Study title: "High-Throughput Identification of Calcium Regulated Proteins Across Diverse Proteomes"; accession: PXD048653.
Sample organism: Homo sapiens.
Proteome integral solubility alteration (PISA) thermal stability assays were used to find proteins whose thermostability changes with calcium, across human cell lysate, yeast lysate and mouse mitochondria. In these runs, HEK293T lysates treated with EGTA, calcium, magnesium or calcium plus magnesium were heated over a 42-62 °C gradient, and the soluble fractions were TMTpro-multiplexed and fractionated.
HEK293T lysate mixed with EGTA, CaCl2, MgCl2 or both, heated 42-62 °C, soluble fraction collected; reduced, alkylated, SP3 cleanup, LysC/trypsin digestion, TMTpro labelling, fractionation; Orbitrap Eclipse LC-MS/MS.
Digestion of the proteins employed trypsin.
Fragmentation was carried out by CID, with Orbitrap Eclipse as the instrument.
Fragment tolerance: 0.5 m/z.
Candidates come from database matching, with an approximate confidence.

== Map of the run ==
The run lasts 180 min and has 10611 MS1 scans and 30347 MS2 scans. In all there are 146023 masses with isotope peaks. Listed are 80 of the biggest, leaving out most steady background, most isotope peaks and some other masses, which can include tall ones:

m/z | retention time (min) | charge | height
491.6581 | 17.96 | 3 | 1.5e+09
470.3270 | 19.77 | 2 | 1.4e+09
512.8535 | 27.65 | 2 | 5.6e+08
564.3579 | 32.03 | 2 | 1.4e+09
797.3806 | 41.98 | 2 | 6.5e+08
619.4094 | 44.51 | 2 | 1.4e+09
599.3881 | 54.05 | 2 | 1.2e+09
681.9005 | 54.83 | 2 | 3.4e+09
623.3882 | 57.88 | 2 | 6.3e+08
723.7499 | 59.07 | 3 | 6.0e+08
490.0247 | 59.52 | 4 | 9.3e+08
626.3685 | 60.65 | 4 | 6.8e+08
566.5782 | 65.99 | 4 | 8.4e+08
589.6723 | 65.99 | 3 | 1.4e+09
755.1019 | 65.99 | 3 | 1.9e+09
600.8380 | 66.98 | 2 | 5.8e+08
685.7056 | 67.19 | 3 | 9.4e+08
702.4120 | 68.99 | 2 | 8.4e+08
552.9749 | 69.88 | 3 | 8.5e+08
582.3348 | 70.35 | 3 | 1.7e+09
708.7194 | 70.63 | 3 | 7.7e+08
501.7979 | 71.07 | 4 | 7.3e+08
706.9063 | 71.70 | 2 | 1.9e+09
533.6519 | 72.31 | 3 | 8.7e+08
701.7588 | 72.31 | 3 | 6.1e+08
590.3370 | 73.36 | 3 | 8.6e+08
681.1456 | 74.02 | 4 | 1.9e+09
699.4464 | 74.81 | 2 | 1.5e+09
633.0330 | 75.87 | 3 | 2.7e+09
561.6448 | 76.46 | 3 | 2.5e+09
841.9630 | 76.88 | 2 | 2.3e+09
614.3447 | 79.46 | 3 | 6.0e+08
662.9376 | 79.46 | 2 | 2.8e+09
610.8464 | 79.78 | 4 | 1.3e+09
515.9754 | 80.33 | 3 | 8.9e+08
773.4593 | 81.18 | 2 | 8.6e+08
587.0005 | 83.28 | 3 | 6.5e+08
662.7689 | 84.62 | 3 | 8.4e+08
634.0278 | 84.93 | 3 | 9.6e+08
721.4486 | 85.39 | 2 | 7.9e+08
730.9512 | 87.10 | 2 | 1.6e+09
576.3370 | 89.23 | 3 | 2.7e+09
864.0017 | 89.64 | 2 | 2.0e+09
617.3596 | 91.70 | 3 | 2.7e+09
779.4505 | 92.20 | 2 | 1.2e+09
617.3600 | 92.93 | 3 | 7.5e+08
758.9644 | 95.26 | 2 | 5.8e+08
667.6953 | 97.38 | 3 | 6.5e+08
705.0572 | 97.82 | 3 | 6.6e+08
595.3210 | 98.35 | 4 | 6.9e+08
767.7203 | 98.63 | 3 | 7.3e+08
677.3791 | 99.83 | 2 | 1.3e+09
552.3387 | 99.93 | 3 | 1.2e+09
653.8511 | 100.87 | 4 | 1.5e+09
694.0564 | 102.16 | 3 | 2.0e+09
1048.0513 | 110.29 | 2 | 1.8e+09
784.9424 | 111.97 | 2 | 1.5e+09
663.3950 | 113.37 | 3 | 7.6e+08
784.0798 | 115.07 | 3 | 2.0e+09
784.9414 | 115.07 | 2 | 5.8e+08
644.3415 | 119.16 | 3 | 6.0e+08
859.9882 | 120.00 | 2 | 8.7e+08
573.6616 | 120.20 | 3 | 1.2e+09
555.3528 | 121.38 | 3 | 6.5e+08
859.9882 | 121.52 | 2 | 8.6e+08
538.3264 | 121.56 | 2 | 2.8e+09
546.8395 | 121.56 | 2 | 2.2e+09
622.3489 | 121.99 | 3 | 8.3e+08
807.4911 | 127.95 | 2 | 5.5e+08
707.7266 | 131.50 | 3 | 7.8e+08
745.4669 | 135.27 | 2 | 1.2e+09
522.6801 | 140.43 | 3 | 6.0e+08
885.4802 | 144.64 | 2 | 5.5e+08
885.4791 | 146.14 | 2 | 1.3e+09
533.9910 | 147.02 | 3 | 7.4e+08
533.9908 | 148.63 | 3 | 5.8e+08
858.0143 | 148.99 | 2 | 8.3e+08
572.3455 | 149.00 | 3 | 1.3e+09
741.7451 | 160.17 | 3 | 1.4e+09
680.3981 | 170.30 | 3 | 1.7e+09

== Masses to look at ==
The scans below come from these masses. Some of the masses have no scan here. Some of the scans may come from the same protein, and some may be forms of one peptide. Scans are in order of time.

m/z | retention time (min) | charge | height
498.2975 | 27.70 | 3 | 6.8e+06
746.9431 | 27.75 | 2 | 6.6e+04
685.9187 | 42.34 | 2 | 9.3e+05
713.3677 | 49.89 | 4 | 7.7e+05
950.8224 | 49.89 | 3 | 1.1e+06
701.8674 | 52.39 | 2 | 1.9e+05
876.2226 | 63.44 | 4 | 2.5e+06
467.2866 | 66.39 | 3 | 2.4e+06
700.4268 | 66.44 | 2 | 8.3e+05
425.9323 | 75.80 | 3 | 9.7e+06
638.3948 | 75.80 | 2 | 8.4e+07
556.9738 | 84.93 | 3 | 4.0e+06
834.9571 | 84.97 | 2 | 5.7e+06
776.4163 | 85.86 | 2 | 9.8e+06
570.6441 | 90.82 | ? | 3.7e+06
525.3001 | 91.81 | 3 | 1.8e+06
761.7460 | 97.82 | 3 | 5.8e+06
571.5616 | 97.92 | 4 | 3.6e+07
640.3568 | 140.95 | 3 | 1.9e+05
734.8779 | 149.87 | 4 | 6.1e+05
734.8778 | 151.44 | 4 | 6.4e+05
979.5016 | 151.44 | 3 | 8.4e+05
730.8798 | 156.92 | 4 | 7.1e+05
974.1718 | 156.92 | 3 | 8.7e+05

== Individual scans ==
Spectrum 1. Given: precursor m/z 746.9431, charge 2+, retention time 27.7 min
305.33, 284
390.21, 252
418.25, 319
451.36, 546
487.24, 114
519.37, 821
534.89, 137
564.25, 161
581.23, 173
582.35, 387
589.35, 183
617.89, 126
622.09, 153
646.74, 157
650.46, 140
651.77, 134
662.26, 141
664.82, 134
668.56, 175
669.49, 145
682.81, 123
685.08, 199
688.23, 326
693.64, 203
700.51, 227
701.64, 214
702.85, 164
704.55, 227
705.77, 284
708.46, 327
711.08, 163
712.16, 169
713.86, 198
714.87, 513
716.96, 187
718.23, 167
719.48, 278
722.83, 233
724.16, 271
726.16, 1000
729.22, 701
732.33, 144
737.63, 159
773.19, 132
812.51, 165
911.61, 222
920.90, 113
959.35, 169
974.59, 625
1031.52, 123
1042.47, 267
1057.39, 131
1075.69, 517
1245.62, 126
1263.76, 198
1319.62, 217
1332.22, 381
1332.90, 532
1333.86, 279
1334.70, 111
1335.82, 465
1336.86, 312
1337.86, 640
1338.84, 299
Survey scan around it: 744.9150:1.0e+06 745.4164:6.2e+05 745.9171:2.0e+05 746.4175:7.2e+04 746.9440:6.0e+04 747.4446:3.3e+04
Matched peaks: 451.36 (y1 +K[+304.2071]), 582.35 (y2 +M), 974.59 (y6), 1075.69 (y7 +T), 418.25 (b1 +[+304.2071]-I), 519.37 (b2 +T), 911.61 (b6), 1042.47 (b7 +M), 812.51 (a5)
Best candidate: [+304.2071]-ITPSHAMK[+304.2071]
Match confidence: fairly high, 85%
Could also be: anything else (very low, 15%)

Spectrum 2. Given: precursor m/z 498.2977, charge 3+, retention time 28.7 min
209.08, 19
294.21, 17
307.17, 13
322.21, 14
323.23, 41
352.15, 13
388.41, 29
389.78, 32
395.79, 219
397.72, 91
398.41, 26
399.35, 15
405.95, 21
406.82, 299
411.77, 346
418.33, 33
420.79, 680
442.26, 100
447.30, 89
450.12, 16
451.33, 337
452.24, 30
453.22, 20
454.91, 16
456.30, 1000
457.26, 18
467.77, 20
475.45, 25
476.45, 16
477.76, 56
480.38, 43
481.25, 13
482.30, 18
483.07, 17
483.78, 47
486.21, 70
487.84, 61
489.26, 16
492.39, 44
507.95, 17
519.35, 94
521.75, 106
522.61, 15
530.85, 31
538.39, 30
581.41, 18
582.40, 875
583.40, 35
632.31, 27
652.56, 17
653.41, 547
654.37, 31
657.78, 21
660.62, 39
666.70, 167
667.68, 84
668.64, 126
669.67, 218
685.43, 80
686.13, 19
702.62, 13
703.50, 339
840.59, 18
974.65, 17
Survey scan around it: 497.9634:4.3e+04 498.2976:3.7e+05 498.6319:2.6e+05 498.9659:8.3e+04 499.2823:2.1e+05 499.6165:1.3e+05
The same neutral mass as scan 1, in a different charge state. Shared peaks include scan 1's b1, b2, y1 and y2.
Matched peaks: 451.33 (y1 +K[+304.2071]), 582.40 (y2 +M), 653.41 (y3 +A), 395.79 (y4 2+ +H), 487.84 (y6 2+ +PS), 538.39 (y7 2+ +T), 418.33 (b1 +[+304.2071]-I), 519.35 (b2 +T), 703.50 (b4 +PS), 420.79 (b5 2+ +H), 456.30 (b6 2+ +A), 521.75 (b7 2+ +M), 685.43 (b4-H2O), 411.77 (b5-H2O 2+), 447.30 (b6-H2O 2+), 452.24 (y1 isotope), 583.40 (y2 isotope), 654.37 (y3 isotope)
Best candidate: [+304.2071]-ITPSHAMK[+304.2071]
Match confidence: high, 99%

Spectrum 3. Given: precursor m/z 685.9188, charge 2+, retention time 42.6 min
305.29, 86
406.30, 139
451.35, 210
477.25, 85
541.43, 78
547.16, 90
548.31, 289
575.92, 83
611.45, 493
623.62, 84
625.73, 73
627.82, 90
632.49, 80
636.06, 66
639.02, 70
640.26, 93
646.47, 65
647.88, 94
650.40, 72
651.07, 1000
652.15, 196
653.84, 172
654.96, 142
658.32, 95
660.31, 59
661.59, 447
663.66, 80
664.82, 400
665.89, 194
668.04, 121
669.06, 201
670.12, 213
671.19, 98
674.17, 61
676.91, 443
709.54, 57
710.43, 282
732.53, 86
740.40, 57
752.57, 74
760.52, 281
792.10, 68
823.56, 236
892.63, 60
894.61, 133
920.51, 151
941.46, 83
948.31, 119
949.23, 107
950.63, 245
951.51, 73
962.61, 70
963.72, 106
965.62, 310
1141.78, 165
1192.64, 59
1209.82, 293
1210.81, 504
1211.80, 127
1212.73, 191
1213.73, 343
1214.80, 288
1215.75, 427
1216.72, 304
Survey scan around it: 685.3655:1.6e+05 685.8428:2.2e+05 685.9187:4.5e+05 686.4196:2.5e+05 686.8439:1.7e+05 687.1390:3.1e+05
Matched peaks: 451.35 (y1 +K[+304.2071]), 611.45 (y2 +C[+57.0215]), 710.43 (y3 +V), 823.56 (y4 +L), 894.61 (y5 +A), 965.62 (y6 +A), 406.30 (b1 +[+304.2071]-T), 477.25 (b2 +A), 548.31 (b3 +A), 661.59 (b4 +L), 760.52 (b5 +V), 920.51 (b6 +C[+57.0215]), 732.53 (a5), 892.63 (a6), 676.91 (parent-H2O 2+)
Best candidate: [+304.2071]-TAALVC[+57.0215]K[+304.2071]
Match confidence: high, 99%

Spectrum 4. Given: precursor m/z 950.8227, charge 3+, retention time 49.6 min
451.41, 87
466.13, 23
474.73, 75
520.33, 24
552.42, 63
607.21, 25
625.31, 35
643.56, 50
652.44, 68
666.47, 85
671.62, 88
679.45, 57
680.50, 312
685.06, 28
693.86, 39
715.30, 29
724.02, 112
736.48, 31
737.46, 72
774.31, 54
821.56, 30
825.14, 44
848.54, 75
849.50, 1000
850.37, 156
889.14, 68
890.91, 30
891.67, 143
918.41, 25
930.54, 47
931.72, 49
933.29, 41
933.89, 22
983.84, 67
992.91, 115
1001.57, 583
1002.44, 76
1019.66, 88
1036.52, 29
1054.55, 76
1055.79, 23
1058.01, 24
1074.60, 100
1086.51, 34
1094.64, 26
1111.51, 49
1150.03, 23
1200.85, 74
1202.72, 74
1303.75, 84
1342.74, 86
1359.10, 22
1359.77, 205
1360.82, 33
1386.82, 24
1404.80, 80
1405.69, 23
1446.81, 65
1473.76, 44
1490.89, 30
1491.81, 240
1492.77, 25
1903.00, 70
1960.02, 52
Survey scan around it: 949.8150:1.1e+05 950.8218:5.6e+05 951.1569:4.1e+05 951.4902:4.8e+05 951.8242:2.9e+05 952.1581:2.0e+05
Matched peaks: 451.41 (y1 +K[+304.2071]), 552.42 (y2 +T), 666.47 (y3 +N), 891.67 (y5 +PQ), 1019.66 (y7 +AG), 1359.77 (y10 +PEN), 680.50 (y10 2+), 1446.81 (y11 +S), 724.02 (y11 2+), 825.14 (y13 2+ +TT), 889.14 (y14 2+ +Q), 1001.57 (y16 2+ +PQ), 679.45 (b3 +[+304.2071]-NEM), 736.48 (b4 +G), 849.50 (b5 +I), 1074.60 (b7 +PQ), 1202.72 (b8 +Q), 1303.75 (b9 +T), 1404.80 (b10 +T), 1491.81 (b11 +S), 1903.00 (b15), 1960.02 (b16 +G), 1150.03 (b19 2+ +PQN), 1200.85 (b20 2+ +T), 930.54 (y6-H2O), 1342.74 (y10-NH3), 671.62 (y10-H2O 2+), 1386.82 (b10-H2O), 1473.76 (b11-H2O), 737.46 (b11-H2O 2+), 520.33 (a2), 821.56 (a5), 992.91 (y16-H2O 2+ or y16-NH3 2+), 850.37 (b5 isotope), 1360.82 (y10 isotope), 1405.69 (b10 isotope), 1492.77 (b11 isotope)
Best candidate: [+304.2071]-NEMGIPQQTTSPENAGPQNTK[+304.2071]
Match confidence: high, 99%

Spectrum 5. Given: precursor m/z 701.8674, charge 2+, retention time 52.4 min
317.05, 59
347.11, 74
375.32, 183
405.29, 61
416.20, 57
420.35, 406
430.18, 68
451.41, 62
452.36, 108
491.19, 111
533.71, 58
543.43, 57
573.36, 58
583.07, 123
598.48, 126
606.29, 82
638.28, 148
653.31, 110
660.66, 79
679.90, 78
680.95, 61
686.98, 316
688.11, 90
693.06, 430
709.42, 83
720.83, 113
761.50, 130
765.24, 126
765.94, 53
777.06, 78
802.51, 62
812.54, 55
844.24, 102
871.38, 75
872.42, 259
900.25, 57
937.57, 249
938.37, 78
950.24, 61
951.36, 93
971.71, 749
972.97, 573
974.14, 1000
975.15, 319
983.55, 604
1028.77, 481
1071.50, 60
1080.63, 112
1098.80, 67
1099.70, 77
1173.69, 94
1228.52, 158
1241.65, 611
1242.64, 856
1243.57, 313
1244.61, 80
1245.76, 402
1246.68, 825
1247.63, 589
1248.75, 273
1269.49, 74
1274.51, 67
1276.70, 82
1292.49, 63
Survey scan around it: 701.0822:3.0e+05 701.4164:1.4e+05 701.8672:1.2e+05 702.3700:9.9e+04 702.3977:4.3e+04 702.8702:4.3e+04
Matched peaks: 765.24 (y6), 983.55 (y8 +AF), 420.35 (b1 +[+304.2071]-D), 491.19 (b2 +A), 638.28 (b3 +F), 709.42 (b4 +A), 872.42 (b5 +Y), 971.71 (b6 +V), 1099.70 (b7 +Q), 1228.52 (b8 +E), 1071.50 (a7), 693.06 (parent-H2O 2+)
Best candidate: [+304.2071]-DAFAYVQER
Match confidence: high, 99%

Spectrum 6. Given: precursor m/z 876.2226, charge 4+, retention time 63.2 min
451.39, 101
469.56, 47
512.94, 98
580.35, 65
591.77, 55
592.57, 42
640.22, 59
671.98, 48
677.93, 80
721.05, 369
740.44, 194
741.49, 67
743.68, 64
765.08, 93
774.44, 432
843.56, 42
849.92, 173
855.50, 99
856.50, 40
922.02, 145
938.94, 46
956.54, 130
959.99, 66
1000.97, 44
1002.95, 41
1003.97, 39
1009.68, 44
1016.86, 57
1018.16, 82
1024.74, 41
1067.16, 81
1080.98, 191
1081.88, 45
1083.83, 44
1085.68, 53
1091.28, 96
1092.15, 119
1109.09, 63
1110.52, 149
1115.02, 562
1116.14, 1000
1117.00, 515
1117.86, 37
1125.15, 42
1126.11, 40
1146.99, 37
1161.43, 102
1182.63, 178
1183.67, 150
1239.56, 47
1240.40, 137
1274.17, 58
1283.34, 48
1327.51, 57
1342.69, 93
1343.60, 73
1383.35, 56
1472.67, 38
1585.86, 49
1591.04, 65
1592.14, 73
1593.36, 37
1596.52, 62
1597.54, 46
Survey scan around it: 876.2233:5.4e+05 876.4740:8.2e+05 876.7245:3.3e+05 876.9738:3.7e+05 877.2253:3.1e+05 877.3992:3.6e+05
Matched peaks: 451.39 (y1 +K[+304.2071]), 580.35 (y2 +E), 740.44 (y3 +C[+57.0215]), 855.50 (y4 +D), 956.54 (y5 +T), 1085.68 (y6 +E), 1182.63 (y7 +P), 1342.69 (y8 +C[+57.0215]), 1283.34 (y16 2+), 1383.35 (y18 2+ +LS), 469.56 (b3 2+ +[+304.2071]-K[+304.2071]LS), 1024.74 (b4 +S), 512.94 (b4 2+), 743.68 (b8 2+), 1080.98 (b11 2+ +K[+304.2071]LE), 721.05 (b11 3+), 774.44 (b12 3+ +C[+57.0215]), 1018.16 (b18 3+), 849.92 (b14 3+ or y16-H2O 3+), 741.49 (y3 isotope), 856.50 (y4 isotope), 1183.67 (y7 isotope), 1343.60 (y8 isotope)
Best candidate: [+304.2071]-K[+304.2071]LSSPSNYK[+304.2071]LEC[+57.0215]PETDC[+57.0215]EK[+304.2071]
Match confidence: high, 99%

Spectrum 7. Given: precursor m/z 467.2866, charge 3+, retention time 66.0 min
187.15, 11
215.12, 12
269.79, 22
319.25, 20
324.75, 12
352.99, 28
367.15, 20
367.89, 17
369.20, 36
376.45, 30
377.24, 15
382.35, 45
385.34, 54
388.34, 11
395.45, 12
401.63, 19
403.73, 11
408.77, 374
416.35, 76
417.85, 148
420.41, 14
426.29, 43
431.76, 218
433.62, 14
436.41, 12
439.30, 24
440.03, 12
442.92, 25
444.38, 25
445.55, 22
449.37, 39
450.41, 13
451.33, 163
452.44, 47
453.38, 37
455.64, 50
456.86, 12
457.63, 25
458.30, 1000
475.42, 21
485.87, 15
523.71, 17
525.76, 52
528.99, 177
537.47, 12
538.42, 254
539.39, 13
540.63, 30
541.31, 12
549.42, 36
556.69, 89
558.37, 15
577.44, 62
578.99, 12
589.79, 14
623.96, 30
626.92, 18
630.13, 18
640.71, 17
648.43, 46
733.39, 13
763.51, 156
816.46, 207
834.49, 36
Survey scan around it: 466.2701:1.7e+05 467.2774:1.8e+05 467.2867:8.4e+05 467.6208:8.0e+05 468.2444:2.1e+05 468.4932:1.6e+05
Matched peaks: 451.33 (y1 +K[+304.2071]), 538.42 (y2 +S), 269.79 (y2 2+), 319.25 (y3 2+ +V), 426.29 (y5 2+ +VD), 549.42 (b2 +[+304.2071]-MI), 648.43 (b3 +V), 763.51 (b4 +D), 382.35 (b4 2+), 431.76 (b5 2+ +V), 475.42 (b6 2+ +S), 452.44 (y1 isotope), 539.39 (y2 isotope)
Best candidate: [+304.2071]-MIVDVSK[+304.2071]
Match confidence: high, 99%

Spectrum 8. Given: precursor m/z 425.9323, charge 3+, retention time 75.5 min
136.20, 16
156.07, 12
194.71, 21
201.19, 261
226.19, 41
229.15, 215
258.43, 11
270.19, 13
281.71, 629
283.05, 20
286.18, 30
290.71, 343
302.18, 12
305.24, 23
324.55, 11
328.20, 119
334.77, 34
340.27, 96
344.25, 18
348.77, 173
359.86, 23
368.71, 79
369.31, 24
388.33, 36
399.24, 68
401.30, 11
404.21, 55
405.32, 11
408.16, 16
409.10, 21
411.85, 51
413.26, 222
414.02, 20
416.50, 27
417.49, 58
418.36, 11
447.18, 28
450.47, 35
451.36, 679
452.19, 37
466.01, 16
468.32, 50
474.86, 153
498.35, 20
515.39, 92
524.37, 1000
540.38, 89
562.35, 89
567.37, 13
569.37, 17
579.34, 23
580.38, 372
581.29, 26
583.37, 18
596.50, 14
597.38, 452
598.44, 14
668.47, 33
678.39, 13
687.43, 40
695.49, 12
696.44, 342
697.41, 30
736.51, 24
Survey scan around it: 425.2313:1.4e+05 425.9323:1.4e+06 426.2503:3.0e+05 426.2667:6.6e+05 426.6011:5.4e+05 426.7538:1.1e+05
Matched peaks: 451.36 (y1 +K[+304.2071]), 226.19 (y1 2+), 580.38 (y2 +E), 736.51 (y4 +GV), 368.71 (y4 2+), 474.86 (y6 2+ +VL), 524.37 (y7 2+ +V), 229.15 (b2 +DI), 328.20 (b3 +V), 540.38 (b5 +VL), 597.38 (b6 +G), 696.44 (b7 +V), 348.77 (b7 2+), 413.26 (b8 2+ +E), 562.35 (y2-H2O), 515.39 (y7-H2O 2+), 579.34 (b6-H2O), 404.21 (b8-H2O 2+), 201.19 (a2), 452.19 (y1 isotope), 581.29 (y2 isotope), 598.44 (b6 isotope), 697.41 (b7 isotope)
Best candidate: DIVVLGVEK[+304.2071]
Match confidence: high, 99%

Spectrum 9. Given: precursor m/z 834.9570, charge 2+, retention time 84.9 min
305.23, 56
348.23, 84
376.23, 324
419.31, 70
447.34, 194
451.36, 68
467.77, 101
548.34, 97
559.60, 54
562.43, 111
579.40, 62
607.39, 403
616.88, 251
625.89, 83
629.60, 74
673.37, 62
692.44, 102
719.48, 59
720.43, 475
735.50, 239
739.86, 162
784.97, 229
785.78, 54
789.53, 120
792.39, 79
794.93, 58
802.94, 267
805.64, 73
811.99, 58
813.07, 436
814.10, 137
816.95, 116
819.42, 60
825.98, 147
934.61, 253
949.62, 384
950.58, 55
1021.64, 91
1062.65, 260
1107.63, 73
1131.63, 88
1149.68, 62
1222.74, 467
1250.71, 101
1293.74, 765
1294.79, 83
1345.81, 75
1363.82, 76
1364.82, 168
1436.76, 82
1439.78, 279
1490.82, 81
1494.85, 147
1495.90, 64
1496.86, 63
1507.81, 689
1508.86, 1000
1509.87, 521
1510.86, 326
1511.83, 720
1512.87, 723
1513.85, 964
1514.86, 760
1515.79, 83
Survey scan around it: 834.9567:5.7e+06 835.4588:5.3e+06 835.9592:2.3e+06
Matched peaks: 735.50 (y6), 949.62 (y8 +LT), 1062.65 (y9 +I), 1222.74 (y10 +C[+57.0215]), 1293.74 (y11 +A), 376.23 (b1 +[+304.2071]-A), 447.34 (b2 +A), 607.39 (b3 +C[+57.0215]), 720.43 (b4 +I), 934.61 (b6 +LT), 1021.64 (b7 +S), 1149.68 (b8 +Q), 1250.71 (b9 +T), 1363.82 (b10 +L), 1494.85 (b11 +M), 819.42 (y7-NH3), 1131.63 (b8-H2O), 1345.81 (b10-H2O), 348.23 (a1), 579.40 (a3), 692.44 (a4), 805.64 (a5), 825.98 (parent-H2O 2+), 950.58 (y8 isotope), 1294.79 (y11 isotope), 1495.90 (b11 isotope)
Best candidate: [+304.2071]-AAC[+57.0215]ILTSQTLMR
Match confidence: high, 99%

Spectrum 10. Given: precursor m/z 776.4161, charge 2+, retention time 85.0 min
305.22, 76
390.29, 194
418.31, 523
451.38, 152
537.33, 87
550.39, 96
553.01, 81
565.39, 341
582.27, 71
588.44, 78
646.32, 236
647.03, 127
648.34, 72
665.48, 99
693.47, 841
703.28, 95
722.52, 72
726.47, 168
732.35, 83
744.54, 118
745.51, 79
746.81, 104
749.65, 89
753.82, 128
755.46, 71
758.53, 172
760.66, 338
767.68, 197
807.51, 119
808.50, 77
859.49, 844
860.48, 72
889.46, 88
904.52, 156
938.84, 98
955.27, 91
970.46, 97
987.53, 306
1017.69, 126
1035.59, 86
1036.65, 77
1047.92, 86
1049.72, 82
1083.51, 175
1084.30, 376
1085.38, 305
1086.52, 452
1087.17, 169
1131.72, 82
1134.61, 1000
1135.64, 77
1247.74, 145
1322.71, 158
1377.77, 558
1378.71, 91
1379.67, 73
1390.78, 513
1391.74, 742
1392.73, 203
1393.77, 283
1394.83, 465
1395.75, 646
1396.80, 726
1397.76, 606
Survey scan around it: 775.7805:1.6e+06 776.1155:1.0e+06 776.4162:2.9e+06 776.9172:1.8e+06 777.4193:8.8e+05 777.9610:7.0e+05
Matched peaks: 648.34 (y5), 859.49 (y7 +PN), 987.53 (y8 +Q), 1134.61 (y9 +F), 418.31 (b1 +[+304.2071]-L), 565.39 (b2 +F), 693.47 (b3 +Q), 904.52 (b5 +PN), 1017.69 (b6 +L), 1131.72 (b7 +N), 1377.77 (b9 +MD), 970.46 (y8-NH3), 390.29 (a1), 537.33 (a2), 665.48 (a3), 767.68 (parent-H2O 2+), 860.48 (y7 isotope), 1135.64 (y9 isotope), 1378.71 (b9 isotope)
Best candidate: [+304.2071]-LFQPNLNMDR
Match confidence: high, 99%

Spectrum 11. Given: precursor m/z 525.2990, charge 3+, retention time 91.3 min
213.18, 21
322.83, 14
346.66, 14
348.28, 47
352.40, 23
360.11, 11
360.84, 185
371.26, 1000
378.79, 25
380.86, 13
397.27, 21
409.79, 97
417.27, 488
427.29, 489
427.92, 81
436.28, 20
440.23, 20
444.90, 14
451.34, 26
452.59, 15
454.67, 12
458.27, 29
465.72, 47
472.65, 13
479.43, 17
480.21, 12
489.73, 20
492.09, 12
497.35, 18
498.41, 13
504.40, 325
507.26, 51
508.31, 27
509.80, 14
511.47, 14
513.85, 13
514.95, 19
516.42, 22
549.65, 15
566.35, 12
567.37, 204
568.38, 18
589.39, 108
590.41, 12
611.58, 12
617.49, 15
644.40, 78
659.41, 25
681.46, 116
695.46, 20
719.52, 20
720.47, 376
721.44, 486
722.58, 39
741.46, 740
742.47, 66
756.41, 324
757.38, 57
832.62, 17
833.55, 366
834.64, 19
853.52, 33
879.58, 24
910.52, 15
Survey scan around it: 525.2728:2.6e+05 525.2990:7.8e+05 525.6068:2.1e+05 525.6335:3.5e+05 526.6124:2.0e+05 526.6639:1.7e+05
Matched peaks: 644.40 (y6), 741.46 (y7 +P), 371.26 (y7 2+), 427.92 (y8 2+ +L), 589.39 (b3 +[+304.2071]-VGQ), 720.47 (b4 +M), 360.84 (b4 2+), 833.55 (b5 +L), 417.27 (b5 2+), 465.72 (b6 2+ +P), 458.27 (y4-H2O), 590.41 (b3 isotope), 742.47 (y7 isotope), 834.64 (b5 isotope)
Best candidate: [+304.2071]-VGQMLPPAPGFR
Match confidence: fairly high, 90%

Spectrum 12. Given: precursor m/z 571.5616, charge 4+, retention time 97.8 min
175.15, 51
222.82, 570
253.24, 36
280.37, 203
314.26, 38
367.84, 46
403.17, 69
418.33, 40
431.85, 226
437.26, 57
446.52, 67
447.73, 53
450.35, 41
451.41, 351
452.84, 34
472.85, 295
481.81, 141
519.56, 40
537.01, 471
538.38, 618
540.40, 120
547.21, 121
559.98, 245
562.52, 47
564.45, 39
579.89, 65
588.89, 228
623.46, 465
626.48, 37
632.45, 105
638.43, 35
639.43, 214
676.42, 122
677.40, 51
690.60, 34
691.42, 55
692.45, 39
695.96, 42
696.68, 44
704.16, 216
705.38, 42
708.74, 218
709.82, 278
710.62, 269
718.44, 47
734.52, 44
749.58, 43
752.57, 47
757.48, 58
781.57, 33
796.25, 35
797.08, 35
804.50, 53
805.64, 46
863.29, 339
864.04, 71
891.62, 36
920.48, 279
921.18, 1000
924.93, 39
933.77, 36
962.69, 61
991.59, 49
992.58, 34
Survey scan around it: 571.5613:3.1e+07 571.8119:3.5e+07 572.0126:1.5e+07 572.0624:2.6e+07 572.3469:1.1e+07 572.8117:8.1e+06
Matched peaks: 175.15 (y1 +R), 222.82 (y3 2+ +IR), 280.37 (y4 2+ +D), 431.85 (y10 3+), 804.50 (y13 2+ +SID), 537.01 (y13 3+), 418.33 (b1 +[+304.2071]-I), 547.21 (b2 +E), 676.42 (b3 +E), 991.59 (b6 +SID), 863.29 (b12 2+), 920.48 (b13 2+ +D), 559.98 (y9-H2O 2+), 704.16 (y11 2+ or b15 3+), 677.40 (b3 isotope), 992.58 (b6 isotope)
Best candidate: [+304.2071]-IEESIDRVYSLDDIRR
Match confidence: high, 99%

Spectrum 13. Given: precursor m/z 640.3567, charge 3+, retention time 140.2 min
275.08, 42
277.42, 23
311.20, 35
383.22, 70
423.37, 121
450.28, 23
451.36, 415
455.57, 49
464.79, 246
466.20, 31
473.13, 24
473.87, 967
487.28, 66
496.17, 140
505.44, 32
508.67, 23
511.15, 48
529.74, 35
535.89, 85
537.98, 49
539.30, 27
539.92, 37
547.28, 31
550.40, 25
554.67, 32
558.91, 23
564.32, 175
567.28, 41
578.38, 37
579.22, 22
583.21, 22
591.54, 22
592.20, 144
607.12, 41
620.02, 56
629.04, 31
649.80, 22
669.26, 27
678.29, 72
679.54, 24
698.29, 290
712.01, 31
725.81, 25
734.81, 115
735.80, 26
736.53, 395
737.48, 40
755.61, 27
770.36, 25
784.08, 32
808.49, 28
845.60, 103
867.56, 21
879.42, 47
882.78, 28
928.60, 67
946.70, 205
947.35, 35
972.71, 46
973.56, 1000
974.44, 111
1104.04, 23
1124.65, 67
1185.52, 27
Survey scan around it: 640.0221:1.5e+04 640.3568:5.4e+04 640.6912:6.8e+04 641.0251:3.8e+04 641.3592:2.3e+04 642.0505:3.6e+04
Matched peaks: 451.36 (y1 +K[+304.2071]), 564.32 (y2 +L), 736.53 (y4 +DG), 946.70 (y6 +PL), 473.87 (y6 2+), 537.98 (y7 2+ +Q), 567.28 (b2 +[+304.2071]-DF), 698.29 (b3 +M), 845.60 (b4 +F), 423.37 (b4 2+), 973.56 (b5 +Q), 487.28 (b5 2+), 535.89 (b6 2+ +P), 592.20 (b7 2+ +L), 734.81 (b10 2+ +DGL), 928.60 (y6-H2O), 464.79 (y6-H2O 2+), 539.30 (a2), 737.48 (y4 isotope), 974.44 (b5 isotope)
Best candidate: [+304.2071]-DFMFQPLDGLK[+304.2071]
Match confidence: high, 99%

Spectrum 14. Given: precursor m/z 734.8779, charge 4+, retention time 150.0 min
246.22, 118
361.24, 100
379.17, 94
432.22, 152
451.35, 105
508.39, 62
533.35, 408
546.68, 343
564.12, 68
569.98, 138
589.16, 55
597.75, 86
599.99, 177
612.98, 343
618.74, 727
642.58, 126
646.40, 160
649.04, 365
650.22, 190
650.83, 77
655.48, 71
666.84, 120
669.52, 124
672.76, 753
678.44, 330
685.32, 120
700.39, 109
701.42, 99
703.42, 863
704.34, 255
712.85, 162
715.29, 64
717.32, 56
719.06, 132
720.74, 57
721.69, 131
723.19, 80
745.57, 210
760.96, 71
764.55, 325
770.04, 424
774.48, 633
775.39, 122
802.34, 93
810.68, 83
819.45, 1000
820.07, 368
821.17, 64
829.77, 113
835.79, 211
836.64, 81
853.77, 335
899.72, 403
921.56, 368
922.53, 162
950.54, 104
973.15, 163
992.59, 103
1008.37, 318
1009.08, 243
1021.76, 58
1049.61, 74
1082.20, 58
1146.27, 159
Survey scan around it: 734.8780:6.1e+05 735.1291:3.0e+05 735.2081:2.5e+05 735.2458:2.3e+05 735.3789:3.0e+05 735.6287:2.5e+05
Matched peaks: 246.22 (y2 +AR), 361.24 (y3 +D), 432.22 (y4 +A), 533.35 (y5 +T), 646.40 (y6 +L), 703.42 (y7 +G), 774.48 (y8 +A), 921.56 (y9 +F), 992.59 (y10 +A), 655.48 (b6 2+), 770.04 (b8 2+ +DN), 819.45 (b9 2+ +V), 899.72 (b10 2+ +C[+57.0215]), 973.15 (b11 2+ +M[+15.9949]), 1008.37 (b12 2+ +A), 1082.20 (b13 2+ +F), 1146.27 (b15 2+ +AG), 704.34 (y7 isotope), 775.39 (y8 isotope), 922.53 (y9 isotope)
Best candidate: [+304.2071]-K[+304.2071]IC[+57.0215]ALDDNVC[+57.0215]M[+15.9949]AFAGLTADAR
Match confidence: high, 99%

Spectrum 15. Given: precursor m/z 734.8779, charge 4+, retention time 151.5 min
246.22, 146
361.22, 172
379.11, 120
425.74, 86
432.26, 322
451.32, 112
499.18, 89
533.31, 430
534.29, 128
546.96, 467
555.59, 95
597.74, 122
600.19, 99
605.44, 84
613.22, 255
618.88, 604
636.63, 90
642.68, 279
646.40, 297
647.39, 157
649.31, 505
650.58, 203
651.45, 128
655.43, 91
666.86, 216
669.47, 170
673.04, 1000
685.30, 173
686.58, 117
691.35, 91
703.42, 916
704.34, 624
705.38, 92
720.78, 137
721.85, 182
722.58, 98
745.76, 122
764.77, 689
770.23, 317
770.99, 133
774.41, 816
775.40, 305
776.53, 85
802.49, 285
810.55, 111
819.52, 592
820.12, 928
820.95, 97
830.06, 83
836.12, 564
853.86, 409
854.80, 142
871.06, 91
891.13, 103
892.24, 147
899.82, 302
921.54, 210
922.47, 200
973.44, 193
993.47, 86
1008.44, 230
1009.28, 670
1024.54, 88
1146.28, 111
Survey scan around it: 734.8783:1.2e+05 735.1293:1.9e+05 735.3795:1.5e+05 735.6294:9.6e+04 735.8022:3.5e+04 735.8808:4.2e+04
Same precursor as scan 14, but 2 min later. Recurring here: scan 14's y2, y3, y4, y5, y6, y7, y8 and y9.
Matched peaks: 246.22 (y2 +AR), 361.22 (y3 +D), 432.26 (y4 +A), 533.31 (y5 +T), 646.40 (y6 +L), 703.42 (y7 +G), 774.41 (y8 +A), 921.54 (y9 +F), 650.58 (y12 2+ +C[+57.0215]M[+15.9949]A), 655.43 (b6 2+), 770.23 (b8 2+ +DN), 819.52 (b9 2+ +V), 899.82 (b10 2+ +C[+57.0215]), 1008.44 (b12 2+ +M[+15.9949]A), 1146.28 (b15 2+ +FAG), 534.29 (y5 isotope), 647.39 (y6 isotope), 775.40 (y8 isotope)
Best candidate: [+304.2071]-K[+304.2071]IC[+57.0215]ALDDNVC[+57.0215]M[+15.9949]AFAGLTADAR
Match confidence: high, 99%

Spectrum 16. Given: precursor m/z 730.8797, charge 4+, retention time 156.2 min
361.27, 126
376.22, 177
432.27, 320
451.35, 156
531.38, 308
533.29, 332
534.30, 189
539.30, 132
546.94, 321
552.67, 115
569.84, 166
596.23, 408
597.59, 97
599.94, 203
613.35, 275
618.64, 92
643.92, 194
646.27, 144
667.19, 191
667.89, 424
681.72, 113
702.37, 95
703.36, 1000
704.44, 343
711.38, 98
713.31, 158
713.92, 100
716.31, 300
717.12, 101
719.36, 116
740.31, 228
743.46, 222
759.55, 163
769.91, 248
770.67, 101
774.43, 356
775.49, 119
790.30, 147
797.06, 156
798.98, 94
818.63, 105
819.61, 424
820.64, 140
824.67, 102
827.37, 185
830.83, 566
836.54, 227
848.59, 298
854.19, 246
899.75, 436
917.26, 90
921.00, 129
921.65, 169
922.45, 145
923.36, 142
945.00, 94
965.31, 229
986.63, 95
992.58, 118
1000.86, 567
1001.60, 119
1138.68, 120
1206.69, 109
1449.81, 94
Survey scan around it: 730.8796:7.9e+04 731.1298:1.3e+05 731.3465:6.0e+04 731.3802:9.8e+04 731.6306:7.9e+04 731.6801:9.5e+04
Relative to scan 14, the neutral mass is about 15.99 Da lighter. Shared peaks include scan 14's y3, y4, y5, y6, y7, y8, y9 and y10. Shifted by that mass, divided by the ion's charge: that scan's b11 2+ to 965.31, b12 2+ to 1000.86.
Matched peaks: 361.27 (y3 +DAR), 432.27 (y4 +A), 533.29 (y5 +T), 646.27 (y6 +L), 703.36 (y7 +G), 774.43 (y8 +A), 921.65 (y9 +F), 992.58 (y10 +A), 769.91 (b8 2+), 819.61 (b9 2+ +V), 899.75 (b10 2+ +C[+57.0215]), 965.31 (b11 2+ +M), 1000.86 (b12 2+ +A), 704.44 (y7 isotope), 775.49 (y8 isotope)
Best candidate: [+304.2071]-K[+304.2071]IC[+57.0215]ALDDNVC[+57.0215]MAFAGLTADAR
Match confidence: high, 99%

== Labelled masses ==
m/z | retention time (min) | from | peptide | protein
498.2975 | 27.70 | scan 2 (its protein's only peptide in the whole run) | [+304.2071]-ITPSHAMK[+304.2071] | SNRPB2 (rests on one peptide)
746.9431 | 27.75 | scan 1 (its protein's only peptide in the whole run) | [+304.2071]-ITPSHAMK[+304.2071] | SNRPB2 (rests on one peptide)
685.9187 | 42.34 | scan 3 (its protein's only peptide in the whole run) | [+304.2071]-TAALVC[+57.0215]K[+304.2071] | FBXO42 (rests on one peptide)
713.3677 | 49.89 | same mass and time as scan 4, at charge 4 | [+304.2071]-NEMGIPQQTTSPENAGPQNTK[+304.2071] | DLGAP5
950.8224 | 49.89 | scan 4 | [+304.2071]-NEMGIPQQTTSPENAGPQNTK[+304.2071] | DLGAP5
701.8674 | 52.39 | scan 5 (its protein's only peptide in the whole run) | [+304.2071]-DAFAYVQER | STYX (rests on one peptide)
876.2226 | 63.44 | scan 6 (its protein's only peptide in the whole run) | [+304.2071]-K[+304.2071]LSSPSNYK[+304.2071]LEC[+57.0215]PETDC[+57.0215]EK[+304.2071] | IFIT5 (rests on one peptide)
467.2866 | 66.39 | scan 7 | [+304.2071]-MIVDVSK[+304.2071] | DIP2B
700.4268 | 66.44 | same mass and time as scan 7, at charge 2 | [+304.2071]-MIVDVSK[+304.2071] | DIP2B
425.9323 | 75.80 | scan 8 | DIVVLGVEK[+304.2071] | PSMA7
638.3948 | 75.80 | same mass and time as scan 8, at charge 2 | DIVVLGVEK[+304.2071] | PSMA7
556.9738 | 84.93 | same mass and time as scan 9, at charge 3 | [+304.2071]-AAC[+57.0215]ILTSQTLMR | DIP2B
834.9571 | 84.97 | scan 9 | [+304.2071]-AAC[+57.0215]ILTSQTLMR | DIP2B
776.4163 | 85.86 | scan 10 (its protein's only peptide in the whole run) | [+304.2071]-LFQPNLNMDR | BCAT1 (rests on one peptide)
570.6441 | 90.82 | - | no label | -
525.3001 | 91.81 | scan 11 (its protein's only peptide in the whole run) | [+304.2071]-VGQMLPPAPGFR | PATL1 (rests on one peptide)
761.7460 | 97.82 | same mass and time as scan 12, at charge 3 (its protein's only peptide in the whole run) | [+304.2071]-IEESIDRVYSLDDIRR | MCM6 (rests on one peptide)
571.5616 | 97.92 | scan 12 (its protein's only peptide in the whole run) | [+304.2071]-IEESIDRVYSLDDIRR | MCM6 (rests on one peptide)
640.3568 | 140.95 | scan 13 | [+304.2071]-DFMFQPLDGLK[+304.2071] | DLGAP5
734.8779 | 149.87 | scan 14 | [+304.2071]-K[+304.2071]IC[+57.0215]ALDDNVC[+57.0215]M[+15.9949]AFAGLTADAR | PSMA7
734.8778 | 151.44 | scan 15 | [+304.2071]-K[+304.2071]IC[+57.0215]ALDDNVC[+57.0215]M[+15.9949]AFAGLTADAR | PSMA7
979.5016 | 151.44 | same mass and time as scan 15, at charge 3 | [+304.2071]-K[+304.2071]IC[+57.0215]ALDDNVC[+57.0215]M[+15.9949]AFAGLTADAR | PSMA7
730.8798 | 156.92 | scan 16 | [+304.2071]-K[+304.2071]IC[+57.0215]ALDDNVC[+57.0215]MAFAGLTADAR | PSMA7
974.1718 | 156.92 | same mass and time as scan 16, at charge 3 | [+304.2071]-K[+304.2071]IC[+57.0215]ALDDNVC[+57.0215]MAFAGLTADAR | PSMA7

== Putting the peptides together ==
- Scans 4 and 13: 2 peptides of Disks large-associated protein 5 (DLGAP5, Q15398). These scans cover residues 311-321 and 652-672 of its 846 residues.
- Scans 7 and 9: 2 peptides of Disco-interacting protein 2 homolog B (DIP2B, Q9P265). These scans cover residues 1093-1111 of its 1576 residues.
- Scans 8, 14, 15 and 16: 2 peptides of Proteasome subunit alpha type-7 (PSMA7, O14818). These scans cover residues 39-47 and 61-81 of its 248 residues.